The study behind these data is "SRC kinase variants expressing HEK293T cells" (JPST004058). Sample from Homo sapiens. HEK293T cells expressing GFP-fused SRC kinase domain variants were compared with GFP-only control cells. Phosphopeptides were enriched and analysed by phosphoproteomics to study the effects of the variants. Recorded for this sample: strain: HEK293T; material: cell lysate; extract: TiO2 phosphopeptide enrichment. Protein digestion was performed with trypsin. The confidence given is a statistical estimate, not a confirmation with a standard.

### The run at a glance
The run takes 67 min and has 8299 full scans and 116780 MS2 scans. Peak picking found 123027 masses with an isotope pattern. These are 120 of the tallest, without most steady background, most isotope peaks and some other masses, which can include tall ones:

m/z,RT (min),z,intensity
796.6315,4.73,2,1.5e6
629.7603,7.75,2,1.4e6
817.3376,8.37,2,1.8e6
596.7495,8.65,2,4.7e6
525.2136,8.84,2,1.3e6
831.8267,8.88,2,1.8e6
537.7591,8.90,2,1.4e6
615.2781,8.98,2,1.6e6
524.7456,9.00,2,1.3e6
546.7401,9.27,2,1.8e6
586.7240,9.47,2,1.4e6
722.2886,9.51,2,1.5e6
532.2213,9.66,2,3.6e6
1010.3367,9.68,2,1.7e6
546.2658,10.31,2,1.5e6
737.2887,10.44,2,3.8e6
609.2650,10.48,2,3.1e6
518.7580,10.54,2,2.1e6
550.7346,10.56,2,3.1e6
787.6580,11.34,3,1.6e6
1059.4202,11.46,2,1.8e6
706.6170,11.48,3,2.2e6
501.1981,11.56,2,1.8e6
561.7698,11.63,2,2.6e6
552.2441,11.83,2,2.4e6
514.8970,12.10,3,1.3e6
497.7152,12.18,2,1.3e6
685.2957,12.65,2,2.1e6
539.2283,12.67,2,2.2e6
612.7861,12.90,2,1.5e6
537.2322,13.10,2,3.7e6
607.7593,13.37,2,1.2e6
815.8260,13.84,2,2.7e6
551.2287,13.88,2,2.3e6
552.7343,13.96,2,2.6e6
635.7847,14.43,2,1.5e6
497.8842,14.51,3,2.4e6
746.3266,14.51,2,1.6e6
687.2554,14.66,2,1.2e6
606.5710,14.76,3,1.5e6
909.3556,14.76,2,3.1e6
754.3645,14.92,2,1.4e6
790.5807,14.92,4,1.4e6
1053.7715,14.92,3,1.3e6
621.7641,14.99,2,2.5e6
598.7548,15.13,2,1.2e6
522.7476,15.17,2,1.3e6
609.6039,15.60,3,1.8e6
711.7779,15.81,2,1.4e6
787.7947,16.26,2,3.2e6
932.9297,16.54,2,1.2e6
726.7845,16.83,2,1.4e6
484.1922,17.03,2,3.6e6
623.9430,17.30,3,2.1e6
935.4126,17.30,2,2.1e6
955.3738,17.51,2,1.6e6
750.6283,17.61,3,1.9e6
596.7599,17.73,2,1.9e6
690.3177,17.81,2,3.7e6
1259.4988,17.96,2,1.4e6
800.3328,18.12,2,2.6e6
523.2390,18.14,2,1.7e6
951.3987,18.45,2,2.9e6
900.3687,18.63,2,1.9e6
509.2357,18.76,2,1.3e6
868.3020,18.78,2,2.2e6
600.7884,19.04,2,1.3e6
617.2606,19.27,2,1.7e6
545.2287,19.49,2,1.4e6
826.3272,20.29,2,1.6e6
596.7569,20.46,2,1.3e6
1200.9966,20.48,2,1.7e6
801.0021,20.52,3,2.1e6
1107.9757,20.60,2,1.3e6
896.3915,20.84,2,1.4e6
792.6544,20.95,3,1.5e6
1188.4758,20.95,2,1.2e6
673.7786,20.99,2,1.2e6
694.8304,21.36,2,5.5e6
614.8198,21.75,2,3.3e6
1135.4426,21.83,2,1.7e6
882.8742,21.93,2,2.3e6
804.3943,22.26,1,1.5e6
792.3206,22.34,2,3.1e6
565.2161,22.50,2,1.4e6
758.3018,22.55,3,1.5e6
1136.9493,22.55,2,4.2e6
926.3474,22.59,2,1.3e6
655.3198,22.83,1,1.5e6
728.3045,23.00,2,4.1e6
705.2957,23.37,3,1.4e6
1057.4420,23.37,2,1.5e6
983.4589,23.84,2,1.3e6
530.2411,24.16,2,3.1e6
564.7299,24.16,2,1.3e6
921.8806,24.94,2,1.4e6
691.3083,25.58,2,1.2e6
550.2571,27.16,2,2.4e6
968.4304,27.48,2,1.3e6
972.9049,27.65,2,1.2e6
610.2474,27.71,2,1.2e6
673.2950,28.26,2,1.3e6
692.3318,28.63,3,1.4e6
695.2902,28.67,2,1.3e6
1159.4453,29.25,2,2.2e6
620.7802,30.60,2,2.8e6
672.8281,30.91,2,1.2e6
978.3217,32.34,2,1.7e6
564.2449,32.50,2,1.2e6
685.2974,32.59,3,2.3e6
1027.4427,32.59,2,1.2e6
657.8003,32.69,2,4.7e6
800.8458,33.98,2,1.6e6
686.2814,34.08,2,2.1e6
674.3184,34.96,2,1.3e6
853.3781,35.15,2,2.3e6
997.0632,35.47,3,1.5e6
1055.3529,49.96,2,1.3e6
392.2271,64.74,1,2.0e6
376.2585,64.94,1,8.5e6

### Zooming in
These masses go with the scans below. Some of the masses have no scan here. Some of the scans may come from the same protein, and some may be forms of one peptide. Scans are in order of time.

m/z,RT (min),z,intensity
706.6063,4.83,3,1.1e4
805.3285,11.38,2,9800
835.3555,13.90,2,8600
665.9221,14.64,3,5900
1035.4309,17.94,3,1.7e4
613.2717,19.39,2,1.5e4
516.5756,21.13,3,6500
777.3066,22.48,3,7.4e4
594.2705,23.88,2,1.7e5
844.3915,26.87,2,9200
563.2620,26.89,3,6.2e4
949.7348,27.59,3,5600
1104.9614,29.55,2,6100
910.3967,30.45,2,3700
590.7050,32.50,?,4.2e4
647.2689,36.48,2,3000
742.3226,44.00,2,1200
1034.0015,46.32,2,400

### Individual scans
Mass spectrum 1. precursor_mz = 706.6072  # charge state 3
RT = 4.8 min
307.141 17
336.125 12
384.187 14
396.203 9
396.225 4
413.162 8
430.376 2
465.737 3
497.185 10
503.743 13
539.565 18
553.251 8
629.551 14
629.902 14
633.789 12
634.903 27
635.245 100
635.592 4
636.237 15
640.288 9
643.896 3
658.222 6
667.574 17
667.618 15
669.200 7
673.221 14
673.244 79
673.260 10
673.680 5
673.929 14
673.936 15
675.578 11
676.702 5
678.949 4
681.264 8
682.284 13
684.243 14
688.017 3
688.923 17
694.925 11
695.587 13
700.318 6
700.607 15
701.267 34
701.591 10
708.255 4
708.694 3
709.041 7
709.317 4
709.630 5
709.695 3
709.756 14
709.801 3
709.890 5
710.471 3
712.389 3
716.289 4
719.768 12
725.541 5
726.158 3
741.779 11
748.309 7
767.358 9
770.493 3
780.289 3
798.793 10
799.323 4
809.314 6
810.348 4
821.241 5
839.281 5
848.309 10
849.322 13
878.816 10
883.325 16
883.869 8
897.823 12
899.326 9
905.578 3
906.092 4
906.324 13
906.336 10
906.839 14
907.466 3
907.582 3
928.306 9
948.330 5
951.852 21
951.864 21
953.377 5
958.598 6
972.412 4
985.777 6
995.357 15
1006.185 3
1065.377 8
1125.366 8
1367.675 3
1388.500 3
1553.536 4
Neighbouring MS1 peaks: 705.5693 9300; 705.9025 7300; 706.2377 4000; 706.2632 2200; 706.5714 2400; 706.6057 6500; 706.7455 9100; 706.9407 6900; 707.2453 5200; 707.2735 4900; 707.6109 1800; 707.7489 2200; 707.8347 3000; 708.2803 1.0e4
Candidates, best first: {"SQHAEEQSNNGRY[+79.9663]DDC[+57.0215]K": "strong"}
Source protein: Ubiquitin carboxyl-terminal hydrolase 34 (USP34, Q70CQ2)
Labelled peaks: y2 = 307.141, b3-NH3 = 336.125, y7^2+ = 497.185, prec-H3PO4^3+ = 673.936, b6 = 682.284, prec-H2O^3+ = 700.607, y11-H2O^2+ = 709.756, b7 = 810.348, y13-NH3^2+ = 839.281, y14^2+ = 883.325, b15-NH3^2+ = 897.823, b15^2+ = 906.336, b15^2+ M+1 = 906.839, y15^2+ = 951.852

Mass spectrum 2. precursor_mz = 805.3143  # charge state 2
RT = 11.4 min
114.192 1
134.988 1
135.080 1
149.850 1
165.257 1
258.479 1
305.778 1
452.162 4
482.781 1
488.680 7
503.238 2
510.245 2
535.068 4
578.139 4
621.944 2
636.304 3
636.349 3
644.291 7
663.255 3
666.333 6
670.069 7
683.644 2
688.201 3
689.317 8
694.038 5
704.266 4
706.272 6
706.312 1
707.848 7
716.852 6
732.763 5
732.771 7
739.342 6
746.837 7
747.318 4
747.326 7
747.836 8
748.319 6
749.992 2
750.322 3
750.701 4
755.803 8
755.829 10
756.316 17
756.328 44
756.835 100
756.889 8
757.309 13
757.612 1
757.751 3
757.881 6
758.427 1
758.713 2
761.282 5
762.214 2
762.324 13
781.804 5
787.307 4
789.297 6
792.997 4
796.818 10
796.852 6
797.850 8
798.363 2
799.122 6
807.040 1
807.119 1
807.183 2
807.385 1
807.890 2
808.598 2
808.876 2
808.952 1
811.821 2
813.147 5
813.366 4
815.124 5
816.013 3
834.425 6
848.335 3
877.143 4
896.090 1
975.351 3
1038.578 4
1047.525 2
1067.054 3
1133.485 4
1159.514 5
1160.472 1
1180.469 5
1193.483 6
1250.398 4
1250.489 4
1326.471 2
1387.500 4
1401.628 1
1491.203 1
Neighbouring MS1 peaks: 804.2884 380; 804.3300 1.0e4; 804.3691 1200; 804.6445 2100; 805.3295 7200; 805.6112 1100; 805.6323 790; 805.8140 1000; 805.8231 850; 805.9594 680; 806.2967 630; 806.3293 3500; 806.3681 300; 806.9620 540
Candidates, best first: {"GRAS[+79.9663]PGGVSTSSS[+79.9663]DGK": "weak", "GRAS[+79.9663]PGGVSTSS[+79.9663]SDGK": "very weak", "GRAS[+79.9663]PGGVSTS[+79.9663]SSDGK": "very weak", "GRAS[+79.9663]PGGVST[+79.9663]SSSDGK": "very weak"}
Source protein: Atrophin-1 (ATN1, P54259)
Labelled peaks (best match): b4 = 452.162, b7 = 663.255, y8-H3PO4 = 750.322, prec-H3PO4^2+ = 756.328, y7 = 761.282, b8 = 762.324, prec-NH3^2+ = 796.818, b13-H3PO4 = 1193.483

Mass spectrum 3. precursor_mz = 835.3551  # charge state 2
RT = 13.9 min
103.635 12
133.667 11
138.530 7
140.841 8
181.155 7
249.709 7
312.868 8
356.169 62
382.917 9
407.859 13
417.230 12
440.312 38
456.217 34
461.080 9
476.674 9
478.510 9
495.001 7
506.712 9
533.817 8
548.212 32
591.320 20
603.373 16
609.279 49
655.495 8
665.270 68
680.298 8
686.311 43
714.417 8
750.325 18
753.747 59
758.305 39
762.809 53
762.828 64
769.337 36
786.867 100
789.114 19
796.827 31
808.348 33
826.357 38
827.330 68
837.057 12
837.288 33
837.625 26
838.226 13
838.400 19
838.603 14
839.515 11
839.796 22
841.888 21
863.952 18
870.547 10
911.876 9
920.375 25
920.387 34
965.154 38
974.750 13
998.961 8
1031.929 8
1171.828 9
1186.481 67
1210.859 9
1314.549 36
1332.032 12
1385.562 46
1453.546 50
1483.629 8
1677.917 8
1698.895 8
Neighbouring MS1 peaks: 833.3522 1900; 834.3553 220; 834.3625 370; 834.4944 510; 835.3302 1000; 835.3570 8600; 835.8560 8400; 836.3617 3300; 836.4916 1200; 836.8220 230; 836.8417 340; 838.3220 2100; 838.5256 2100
Candidates, best first: {"FHAQHEGESVSY[+79.9663]AK": "strong"}
Source protein: Nuclear receptor coactivator 2 (NCOA2, Q15596)
Labelled peaks: b3 = 356.169, y4 = 548.212, b6 = 750.325, prec-H2O^2+ = 826.357, y8 = 920.375, y10 = 1186.481, y11 = 1314.549, y12 = 1385.562

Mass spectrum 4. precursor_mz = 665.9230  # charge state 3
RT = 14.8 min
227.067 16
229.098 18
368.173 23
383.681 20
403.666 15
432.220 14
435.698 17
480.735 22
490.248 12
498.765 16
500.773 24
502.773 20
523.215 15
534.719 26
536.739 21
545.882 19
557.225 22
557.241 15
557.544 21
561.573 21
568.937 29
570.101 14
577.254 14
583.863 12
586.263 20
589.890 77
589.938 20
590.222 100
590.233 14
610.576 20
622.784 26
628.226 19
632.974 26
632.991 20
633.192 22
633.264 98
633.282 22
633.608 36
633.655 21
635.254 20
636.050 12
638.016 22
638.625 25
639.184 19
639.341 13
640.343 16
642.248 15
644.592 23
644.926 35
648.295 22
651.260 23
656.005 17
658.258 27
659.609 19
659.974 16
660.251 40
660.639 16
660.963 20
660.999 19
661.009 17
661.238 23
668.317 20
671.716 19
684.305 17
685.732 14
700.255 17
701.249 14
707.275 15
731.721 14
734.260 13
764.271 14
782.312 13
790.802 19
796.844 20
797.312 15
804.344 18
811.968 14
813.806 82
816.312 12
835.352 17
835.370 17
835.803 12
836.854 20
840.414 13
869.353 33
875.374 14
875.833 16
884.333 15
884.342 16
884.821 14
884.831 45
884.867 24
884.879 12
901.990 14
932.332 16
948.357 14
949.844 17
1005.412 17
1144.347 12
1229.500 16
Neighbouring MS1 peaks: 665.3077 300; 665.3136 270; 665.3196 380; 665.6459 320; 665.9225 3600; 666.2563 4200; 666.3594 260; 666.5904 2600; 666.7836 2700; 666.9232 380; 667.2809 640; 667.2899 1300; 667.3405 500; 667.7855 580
Candidates, best first: not identified

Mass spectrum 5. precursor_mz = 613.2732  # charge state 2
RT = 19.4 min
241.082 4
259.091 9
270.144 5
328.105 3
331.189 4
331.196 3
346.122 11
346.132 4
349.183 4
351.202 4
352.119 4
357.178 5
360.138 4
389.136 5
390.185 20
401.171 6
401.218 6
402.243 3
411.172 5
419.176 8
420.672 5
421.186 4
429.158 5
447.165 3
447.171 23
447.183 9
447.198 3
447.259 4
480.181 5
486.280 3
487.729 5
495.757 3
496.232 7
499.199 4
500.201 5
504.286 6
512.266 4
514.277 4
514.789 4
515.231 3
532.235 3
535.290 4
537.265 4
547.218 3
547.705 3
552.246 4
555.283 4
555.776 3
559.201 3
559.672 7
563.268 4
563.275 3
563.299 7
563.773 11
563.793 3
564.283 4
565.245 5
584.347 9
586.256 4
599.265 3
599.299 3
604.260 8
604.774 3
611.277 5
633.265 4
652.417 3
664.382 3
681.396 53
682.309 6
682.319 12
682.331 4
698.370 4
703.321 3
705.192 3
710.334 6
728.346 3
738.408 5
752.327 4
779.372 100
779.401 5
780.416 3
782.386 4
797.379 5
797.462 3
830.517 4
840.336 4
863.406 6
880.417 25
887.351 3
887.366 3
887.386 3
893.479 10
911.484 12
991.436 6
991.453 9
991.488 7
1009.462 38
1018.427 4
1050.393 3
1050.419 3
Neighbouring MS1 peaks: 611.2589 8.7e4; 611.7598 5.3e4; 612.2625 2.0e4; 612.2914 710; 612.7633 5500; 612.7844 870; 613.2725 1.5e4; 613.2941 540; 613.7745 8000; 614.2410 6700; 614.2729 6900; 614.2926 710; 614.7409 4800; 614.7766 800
Candidates, best first: {"SEETPAIS[+79.9663]PSK": "moderate", "SEETPAISPS[+79.9663]K": "very weak"}
Source protein: Isoform 2 of Deoxyuridine 5'-triphosphate nucleotidohydrolase, mitochondrial (DUT, P33316-2)
Labelled peaks (best match): int EE-H2O = 241.082, int EE = 259.091, int TPA = 270.144, y3 = 331.196, b3 = 346.122, int EET = 360.138, y7^2+ = 390.185, a4 = 419.176, b4-H2O = 429.158, b4 = 447.171, y4-H2O = 480.181, y9-H2O^2+ = 496.232, prec-H3PO4^2+ = 564.283, y6-H3PO4 = 584.347, prec-H2O^2+ = 604.260, y5 = 611.277, int PAIS[+79.9663]PS = 633.265, y7-H3PO4 = 681.396, y6 = 682.319, b7-H2O = 710.334, b7 = 728.346, y7 = 779.372, b8-H3PO4 = 797.379, y8-NH3 = 863.406, y8 = 880.417, y9-H3PO4 = 911.484, y9-H2O = 991.453, y9 = 1009.462

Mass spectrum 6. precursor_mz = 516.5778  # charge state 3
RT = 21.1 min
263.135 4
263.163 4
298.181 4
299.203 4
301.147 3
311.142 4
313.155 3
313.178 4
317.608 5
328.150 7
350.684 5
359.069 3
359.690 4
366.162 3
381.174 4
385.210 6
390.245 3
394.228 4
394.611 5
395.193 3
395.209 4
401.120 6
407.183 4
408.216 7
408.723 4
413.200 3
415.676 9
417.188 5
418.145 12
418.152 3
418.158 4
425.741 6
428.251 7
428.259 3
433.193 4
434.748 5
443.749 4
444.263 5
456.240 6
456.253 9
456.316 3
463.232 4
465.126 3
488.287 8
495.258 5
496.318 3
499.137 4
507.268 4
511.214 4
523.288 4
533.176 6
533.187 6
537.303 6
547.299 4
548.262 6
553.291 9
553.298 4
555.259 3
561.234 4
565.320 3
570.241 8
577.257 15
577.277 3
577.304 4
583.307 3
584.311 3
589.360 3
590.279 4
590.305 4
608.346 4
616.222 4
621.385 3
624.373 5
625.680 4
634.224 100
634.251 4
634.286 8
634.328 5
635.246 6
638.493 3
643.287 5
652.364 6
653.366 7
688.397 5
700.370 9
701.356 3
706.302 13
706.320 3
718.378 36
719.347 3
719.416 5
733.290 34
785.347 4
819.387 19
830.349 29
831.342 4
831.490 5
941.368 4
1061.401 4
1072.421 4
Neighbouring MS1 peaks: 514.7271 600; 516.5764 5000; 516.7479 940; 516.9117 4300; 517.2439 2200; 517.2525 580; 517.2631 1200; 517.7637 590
Candidates, best first: {"YVKPTEPVTDY[+79.9663]R": "very strong"}
Source protein: RNA exonuclease 4 (REXO4, Q9GZR2)
Labelled peaks: b2 = 263.135, int PTE = 328.150, b6-H2O^2+ = 350.684, b6^2+ = 359.690, y2-NH3 = 401.120, b7^2+ = 408.216, int PVTD = 413.200, y6^2+ = 415.676, y2 = 418.152, b4 = 488.287, y3 = 533.176, y9-H2O^2+ = 570.241, y4-H2O = 616.222, y4 = 634.224, y10-H2O^2+ = 634.286, y10^2+ = 643.287, b6-H2O = 700.370, b6-NH3 = 701.356, b6 = 718.378, y5 = 733.290, y6 = 830.349, y7-H2O = 941.368

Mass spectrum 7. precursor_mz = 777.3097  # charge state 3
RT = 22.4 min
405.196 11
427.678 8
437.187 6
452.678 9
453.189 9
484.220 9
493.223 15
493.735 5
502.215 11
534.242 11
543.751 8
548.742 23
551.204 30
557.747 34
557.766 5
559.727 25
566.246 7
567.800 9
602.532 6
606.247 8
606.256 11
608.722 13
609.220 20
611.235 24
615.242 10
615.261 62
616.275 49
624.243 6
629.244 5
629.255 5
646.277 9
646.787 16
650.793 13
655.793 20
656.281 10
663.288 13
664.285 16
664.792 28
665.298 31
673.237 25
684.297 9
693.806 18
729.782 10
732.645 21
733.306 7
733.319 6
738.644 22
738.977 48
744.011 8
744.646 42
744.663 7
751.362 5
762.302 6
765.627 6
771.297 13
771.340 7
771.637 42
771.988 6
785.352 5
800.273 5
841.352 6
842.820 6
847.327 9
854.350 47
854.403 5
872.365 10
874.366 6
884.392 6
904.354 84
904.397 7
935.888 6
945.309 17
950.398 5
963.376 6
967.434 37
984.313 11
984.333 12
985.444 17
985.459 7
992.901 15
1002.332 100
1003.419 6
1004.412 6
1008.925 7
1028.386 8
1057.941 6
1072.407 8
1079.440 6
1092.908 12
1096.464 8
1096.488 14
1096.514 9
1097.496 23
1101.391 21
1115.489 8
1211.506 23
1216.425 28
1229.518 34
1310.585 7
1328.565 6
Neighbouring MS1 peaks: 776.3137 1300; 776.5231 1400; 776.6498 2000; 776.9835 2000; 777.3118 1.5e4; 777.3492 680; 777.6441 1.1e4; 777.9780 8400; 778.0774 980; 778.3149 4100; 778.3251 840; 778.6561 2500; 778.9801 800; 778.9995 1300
Candidates, best first: unassigned

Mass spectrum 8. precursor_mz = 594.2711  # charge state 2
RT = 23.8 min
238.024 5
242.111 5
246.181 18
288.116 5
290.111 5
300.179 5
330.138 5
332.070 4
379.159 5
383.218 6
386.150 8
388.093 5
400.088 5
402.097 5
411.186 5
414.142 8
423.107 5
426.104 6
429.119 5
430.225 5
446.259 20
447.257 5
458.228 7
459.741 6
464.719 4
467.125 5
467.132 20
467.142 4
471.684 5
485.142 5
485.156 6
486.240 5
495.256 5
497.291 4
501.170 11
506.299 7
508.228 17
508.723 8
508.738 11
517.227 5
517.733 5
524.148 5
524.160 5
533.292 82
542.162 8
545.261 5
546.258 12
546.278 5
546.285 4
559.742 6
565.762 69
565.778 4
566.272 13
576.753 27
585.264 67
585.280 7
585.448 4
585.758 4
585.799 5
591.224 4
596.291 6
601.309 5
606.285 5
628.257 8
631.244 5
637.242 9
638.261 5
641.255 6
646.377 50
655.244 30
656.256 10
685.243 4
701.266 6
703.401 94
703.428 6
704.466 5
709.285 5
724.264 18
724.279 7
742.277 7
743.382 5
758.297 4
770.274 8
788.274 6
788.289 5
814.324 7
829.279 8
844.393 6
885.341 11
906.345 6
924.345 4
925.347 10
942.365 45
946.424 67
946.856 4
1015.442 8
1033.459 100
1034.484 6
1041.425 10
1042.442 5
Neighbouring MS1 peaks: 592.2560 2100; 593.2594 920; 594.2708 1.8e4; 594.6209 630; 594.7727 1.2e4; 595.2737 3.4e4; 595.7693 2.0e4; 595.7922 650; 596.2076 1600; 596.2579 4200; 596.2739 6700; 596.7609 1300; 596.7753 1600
Candidates, best first: {"GPSY[+79.9663]GLSAEVK": "very strong"}
Source protein: Calponin-3 (CNN3, Q15417) (or a close relative)
Labelled peaks: b3 = 242.111, y2 = 246.181, int SAE = 288.116, int Y[+79.9663]GL = 414.142, y4 = 446.259, y8-H2O^2+ = 464.719, b4-H2O = 467.132, b4 = 485.142, int SY[+79.9663]GL = 501.170, y9-H2O^2+ = 508.228, y9-NH3^2+ = 508.723, y9^2+ = 517.227, y9^2+ M+1 = 517.733, b5-H2O = 524.160, y5 = 533.292, b5 = 542.162, y10^2+ = 565.762, prec-H2O^2+ = 585.264, prec-NH3^2+ = 585.758, b6-H2O = 637.242, y6 = 646.377, b6 = 655.244, y7 = 703.401, b7-H2O = 724.264, b7 = 742.277, b9-H2O = 924.345, b9 = 942.365, y8 = 946.424, y9-H2O = 1015.442, y9 = 1033.459, b10 = 1041.425

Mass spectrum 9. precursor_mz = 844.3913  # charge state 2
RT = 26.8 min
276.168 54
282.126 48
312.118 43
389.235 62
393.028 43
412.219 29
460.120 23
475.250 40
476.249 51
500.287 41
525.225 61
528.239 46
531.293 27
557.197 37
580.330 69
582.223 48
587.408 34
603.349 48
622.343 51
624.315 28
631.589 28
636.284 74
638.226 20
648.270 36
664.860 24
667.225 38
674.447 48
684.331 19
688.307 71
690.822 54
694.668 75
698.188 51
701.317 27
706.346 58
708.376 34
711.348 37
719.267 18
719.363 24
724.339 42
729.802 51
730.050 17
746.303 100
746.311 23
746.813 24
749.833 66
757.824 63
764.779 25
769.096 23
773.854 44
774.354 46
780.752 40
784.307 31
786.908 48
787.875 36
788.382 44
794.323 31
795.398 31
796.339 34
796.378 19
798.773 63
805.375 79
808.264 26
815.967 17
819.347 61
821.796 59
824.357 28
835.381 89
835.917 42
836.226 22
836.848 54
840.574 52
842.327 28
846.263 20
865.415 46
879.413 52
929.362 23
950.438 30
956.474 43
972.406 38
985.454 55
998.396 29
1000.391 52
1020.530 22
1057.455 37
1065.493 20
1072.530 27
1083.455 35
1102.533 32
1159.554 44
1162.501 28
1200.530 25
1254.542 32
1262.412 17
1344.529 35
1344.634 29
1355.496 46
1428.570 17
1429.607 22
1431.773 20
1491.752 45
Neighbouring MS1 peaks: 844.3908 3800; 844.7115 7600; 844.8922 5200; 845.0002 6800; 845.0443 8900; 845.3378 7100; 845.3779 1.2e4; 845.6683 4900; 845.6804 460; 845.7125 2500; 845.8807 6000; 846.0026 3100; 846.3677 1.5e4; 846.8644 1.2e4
Candidates, best first: {"KFSAHY[+79.9663]DAVEAELK": "strong"}
Source protein: Protein FAM50A (FAM50A, Q14320)
Labelled peaks: b2 = 276.168, y3 = 389.235, prec-H3PO4^2+ = 795.398, prec-H2O^2+ = 835.381, b7 = 929.362, b8 = 1000.391, y10 = 1254.542, b12 = 1428.570

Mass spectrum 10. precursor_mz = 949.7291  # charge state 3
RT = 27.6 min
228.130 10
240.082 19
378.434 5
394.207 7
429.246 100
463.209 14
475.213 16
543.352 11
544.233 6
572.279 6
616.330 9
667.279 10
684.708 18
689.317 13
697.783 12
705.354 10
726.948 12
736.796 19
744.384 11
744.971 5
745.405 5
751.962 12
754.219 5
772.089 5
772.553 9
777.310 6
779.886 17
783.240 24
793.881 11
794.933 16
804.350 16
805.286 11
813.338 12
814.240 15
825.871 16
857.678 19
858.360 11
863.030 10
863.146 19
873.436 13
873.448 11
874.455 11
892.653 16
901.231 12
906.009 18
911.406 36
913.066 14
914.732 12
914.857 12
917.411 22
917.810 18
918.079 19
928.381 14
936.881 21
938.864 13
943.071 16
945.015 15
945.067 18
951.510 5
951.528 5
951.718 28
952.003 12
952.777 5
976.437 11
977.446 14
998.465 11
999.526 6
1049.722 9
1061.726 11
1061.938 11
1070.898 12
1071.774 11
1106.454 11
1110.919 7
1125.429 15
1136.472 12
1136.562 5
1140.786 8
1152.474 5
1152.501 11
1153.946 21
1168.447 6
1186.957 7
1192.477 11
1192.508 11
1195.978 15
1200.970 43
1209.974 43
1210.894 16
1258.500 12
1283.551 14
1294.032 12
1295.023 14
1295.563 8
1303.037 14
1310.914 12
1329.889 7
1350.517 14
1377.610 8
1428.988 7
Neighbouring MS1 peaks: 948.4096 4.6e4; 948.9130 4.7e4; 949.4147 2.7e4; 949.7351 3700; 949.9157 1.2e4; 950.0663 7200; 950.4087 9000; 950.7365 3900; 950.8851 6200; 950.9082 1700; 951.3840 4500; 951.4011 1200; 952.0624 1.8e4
Candidates, best first: {"FLADEDREPGSSASS[+79.9663]DTEEDSLPANK": "very weak", "FLADEDREPGSSAS[+79.9663]SDTEEDSLPANK": "very weak", "FLADEDREPGSS[+79.9663]ASSDTEEDSLPANK": "very weak", "FLADEDREPGS[+79.9663]SASSDTEEDSLPANK": "very weak"}
Source protein: Mesoderm induction early response protein 2 (MIER2, Q8N344), if the peptide is right
Labelled peaks (best match): y4 = 429.246, y13^2+ = 736.796, y7 = 744.384, y8 = 873.436, b17-NH3^2+ = 914.857, b8 = 976.437, y21^2+ = 1136.472, y22-NH3^2+ = 1192.477, y22^2+ = 1200.970, b22^2+ = 1209.974, b23^2+ = 1258.500, b24^2+ = 1294.032

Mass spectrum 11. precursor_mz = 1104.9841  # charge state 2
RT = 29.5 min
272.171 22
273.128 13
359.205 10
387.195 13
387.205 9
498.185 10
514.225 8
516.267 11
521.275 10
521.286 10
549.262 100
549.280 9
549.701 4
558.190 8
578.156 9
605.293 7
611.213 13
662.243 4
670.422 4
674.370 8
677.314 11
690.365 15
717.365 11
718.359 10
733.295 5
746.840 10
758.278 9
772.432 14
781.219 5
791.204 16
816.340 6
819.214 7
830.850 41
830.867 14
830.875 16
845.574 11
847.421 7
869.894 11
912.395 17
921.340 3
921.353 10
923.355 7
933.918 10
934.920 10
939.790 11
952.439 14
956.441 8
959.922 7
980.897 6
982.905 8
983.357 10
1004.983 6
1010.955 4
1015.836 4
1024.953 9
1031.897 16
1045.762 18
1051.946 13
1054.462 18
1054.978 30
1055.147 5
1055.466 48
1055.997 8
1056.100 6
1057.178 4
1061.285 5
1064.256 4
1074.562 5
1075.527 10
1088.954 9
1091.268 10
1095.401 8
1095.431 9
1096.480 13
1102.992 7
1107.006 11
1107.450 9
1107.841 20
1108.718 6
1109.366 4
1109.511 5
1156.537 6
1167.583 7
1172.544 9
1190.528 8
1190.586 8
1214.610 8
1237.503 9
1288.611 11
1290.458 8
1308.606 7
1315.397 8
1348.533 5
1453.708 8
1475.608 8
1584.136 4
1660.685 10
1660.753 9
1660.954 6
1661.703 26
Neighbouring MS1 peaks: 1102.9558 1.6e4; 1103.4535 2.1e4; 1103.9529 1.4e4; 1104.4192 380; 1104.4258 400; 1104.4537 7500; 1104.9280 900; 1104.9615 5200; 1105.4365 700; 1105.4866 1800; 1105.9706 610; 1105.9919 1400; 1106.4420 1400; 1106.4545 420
Candidates, best first: {"GSQLYPAQQTDVYY[+79.9663]QDPR": "strong"}
Source protein: Roquin-1 (RC3H1, Q5TC82)
Labelled peaks: y2 = 272.171, y3 = 387.195, b5 = 549.262, b7 = 717.365, y5 = 758.278, y13^2+ = 830.850, y14^2+ = 912.395, y6 = 921.353, b9-NH3 = 956.441, y15-H2O^2+ = 959.922, prec-H3PO4^2+ = 1055.997, prec-NH3^2+ = 1096.480, b11-NH3 = 1172.544, b12 = 1288.611, y11-NH3 = 1475.608, y13 = 1660.685

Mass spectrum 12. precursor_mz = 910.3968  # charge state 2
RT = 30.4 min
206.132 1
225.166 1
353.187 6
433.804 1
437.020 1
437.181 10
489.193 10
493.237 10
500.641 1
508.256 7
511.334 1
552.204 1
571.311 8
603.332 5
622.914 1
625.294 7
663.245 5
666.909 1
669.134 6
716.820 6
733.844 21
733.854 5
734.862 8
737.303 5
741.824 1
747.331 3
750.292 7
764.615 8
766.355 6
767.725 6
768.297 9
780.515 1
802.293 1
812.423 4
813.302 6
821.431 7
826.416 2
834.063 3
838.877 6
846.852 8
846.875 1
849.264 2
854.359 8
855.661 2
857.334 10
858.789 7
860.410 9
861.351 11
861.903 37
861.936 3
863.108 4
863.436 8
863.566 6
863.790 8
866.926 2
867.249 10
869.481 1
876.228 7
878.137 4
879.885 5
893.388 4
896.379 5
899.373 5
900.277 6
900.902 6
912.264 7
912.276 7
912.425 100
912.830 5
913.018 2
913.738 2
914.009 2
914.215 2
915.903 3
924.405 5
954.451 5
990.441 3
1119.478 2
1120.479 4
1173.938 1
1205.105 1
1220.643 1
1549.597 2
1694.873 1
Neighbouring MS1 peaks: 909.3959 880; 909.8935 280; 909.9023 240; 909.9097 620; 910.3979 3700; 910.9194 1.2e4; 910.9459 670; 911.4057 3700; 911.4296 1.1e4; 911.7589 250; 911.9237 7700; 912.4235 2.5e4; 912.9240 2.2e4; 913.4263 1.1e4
Candidates, best first: {"T[+79.9663]ATPPGYKPGS[+79.9663]PPSFR": "weak", "TAT[+79.9663]PPGYKPGS[+79.9663]PPSFR": "very weak", "TATPPGY[+79.9663]KPGS[+79.9663]PPSFR": "very weak"}
Source protein: Atrophin-1 (ATN1, P54259)
Labelled peaks (best match): b4-H3PO4 = 353.187, y5 = 603.332, y13^2+ = 733.844, b7-H2O = 750.292, b7 = 768.297, y8-H3PO4 = 826.416, b8 = 896.379, y8 = 924.405, b11-H3PO4 = 1119.478

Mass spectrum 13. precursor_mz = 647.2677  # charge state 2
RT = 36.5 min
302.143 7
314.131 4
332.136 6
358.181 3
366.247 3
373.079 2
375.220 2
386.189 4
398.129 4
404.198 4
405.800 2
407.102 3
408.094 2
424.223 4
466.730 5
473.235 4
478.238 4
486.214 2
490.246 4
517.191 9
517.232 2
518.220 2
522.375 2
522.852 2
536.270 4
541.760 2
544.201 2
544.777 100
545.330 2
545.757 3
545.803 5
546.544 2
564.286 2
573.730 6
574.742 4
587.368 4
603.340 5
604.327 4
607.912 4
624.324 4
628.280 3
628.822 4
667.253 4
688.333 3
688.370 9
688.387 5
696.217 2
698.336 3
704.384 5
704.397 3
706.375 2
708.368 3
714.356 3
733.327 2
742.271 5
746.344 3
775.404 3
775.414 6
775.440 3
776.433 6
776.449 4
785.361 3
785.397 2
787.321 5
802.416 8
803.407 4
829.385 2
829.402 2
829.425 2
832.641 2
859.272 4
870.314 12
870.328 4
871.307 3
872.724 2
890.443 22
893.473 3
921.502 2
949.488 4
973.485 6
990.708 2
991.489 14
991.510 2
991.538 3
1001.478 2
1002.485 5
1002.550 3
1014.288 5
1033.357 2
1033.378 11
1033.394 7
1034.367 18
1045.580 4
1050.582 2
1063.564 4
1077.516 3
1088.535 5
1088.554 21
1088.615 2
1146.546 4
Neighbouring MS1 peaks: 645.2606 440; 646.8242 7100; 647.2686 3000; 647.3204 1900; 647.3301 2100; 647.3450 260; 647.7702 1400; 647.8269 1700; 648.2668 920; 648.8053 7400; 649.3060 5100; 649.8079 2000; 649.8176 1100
Candidates, best first: {"FLYY[+79.9663]EMGYK": "strong"}
Source protein: Glycerol-3-phosphate dehydrogenase, mitochondrial (GPD2, P43304)
Labelled peaks: b3 = 424.223, y7^2+ = 517.191, y8^2+ = 573.730, b4 = 667.253, y6 = 870.314, y7 = 1033.378
Probable co-eluting peptide: GFPTDATLDDIK (2+), giving y5 = 603.340, y6 = 704.384, y8 = 890.443, y9 = 991.489, y10 = 1088.554

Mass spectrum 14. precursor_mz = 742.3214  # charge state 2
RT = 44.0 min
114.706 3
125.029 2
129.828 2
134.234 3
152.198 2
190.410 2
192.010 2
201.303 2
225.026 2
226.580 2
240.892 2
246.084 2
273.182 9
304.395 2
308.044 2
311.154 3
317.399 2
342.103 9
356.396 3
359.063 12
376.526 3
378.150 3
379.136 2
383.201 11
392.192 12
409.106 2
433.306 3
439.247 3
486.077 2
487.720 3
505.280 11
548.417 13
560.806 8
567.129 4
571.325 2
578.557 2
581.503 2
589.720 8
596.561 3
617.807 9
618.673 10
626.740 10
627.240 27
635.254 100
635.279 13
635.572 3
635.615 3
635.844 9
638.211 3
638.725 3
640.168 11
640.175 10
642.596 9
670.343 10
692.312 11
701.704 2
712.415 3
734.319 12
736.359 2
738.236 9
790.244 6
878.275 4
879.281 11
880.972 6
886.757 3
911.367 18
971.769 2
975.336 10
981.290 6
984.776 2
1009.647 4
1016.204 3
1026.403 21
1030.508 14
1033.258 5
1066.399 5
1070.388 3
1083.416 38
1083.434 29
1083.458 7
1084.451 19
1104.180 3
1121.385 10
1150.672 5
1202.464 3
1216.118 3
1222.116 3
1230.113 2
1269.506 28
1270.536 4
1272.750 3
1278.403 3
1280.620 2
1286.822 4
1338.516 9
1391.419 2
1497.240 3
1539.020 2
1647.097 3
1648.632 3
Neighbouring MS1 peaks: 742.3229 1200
Candidates, best first: {"TLWGDYY[+79.9663]INMK": "weak", "TLWGDY[+79.9663]YINMK": "weak"}
Source protein: Elongation factor-like GTPase 1 (EFL1, Q7Z2Z2)
Labelled peaks (best match): b3-H2O = 383.201, y3 = 392.192, y4 = 505.280, y9-NH3^2+ = 626.740, y9^2+ = 635.254, y6 = 911.367, y7 = 1026.403, y8-NH3 = 1066.399, y8 = 1083.416, y9 = 1269.506

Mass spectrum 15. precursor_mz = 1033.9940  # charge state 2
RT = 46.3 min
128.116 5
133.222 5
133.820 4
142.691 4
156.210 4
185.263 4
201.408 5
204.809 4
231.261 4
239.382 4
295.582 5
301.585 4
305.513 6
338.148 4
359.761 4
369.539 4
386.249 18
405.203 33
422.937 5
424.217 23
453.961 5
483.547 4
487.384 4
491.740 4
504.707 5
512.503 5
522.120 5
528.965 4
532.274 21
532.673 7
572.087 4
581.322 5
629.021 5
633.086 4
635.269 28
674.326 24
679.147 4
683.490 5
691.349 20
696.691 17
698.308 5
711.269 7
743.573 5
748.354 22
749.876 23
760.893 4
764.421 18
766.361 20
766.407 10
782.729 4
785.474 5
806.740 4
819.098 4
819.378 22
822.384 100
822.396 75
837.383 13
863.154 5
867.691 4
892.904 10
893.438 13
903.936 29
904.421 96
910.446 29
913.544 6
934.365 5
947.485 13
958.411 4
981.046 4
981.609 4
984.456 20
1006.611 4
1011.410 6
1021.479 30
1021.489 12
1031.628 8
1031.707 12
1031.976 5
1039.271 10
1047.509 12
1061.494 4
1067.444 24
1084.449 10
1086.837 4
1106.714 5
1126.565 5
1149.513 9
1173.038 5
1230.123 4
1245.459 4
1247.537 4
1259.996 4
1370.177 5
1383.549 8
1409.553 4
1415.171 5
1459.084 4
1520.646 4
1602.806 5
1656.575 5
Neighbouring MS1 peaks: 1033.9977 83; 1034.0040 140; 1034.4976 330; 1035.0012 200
Candidates, best first: {"IFYPEIEEVQALDDTER": "strong"}
Source protein: Isoform 2 of Deoxyuridine 5'-triphosphate nucleotidohydrolase, mitochondrial (DUT, P33316-2) (or a close relative)
Labelled peaks: y3 = 405.203, b3 = 424.217, y5 = 635.269, y6 = 748.354, y7 = 819.378, y14^2+ = 822.396, y15^2+ = 903.936, b8 = 1021.489

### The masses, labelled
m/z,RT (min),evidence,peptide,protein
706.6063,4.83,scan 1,SQHAEEQSNNGRY[+79.9663]DDC[+57.0215]K,USP34
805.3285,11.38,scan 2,GRAS[+79.9663]PGGVSTSSS[+79.9663]DGK (site uncertain),ATN1
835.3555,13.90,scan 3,FHAQHEGESVSY[+79.9663]AK,NCOA2
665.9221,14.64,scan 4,unknown,-
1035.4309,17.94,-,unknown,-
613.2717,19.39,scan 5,SEETPAIS[+79.9663]PSK (site uncertain),DUT
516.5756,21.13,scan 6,YVKPTEPVTDY[+79.9663]R,REXO4
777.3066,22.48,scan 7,unknown,-
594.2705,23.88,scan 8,GPSY[+79.9663]GLSAEVK,CNN3 (or a close relative)
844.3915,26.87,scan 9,KFSAHY[+79.9663]DAVEAELK,FAM50A
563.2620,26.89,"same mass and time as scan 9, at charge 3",KFSAHY[+79.9663]DAVEAELK,FAM50A
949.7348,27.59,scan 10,FLADEDREPGSSASS[+79.9663]DTEEDSLPANK (only a guess),"MIER2, if the peptide is right"
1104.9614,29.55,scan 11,GSQLYPAQQTDVYY[+79.9663]QDPR,RC3H1
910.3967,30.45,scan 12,T[+79.9663]ATPPGYKPGS[+79.9663]PPSFR (site uncertain),ATN1
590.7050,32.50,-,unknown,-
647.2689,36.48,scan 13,FLYY[+79.9663]EMGYK,GPD2
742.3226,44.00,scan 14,TLWGDYY[+79.9663]INMK (site uncertain),EFL1
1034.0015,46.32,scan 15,IFYPEIEEVQALDDTER,DUT (or a close relative)

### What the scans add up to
- Scans 2 and 12: 2 peptides of Atrophin-1 (ATN1, P54259). These scans cover residues 31-46 and 651-666 of its 1190 residues.
- Scans 5 and 15: 2 peptides of Isoform 2 of Deoxyuridine 5'-triphosphate nucleotidohydrolase, mitochondrial (DUT, P33316-2). These scans cover residues 4-14 and 137-153 of its 164 residues. 1 of the peptides could also come from a close relative.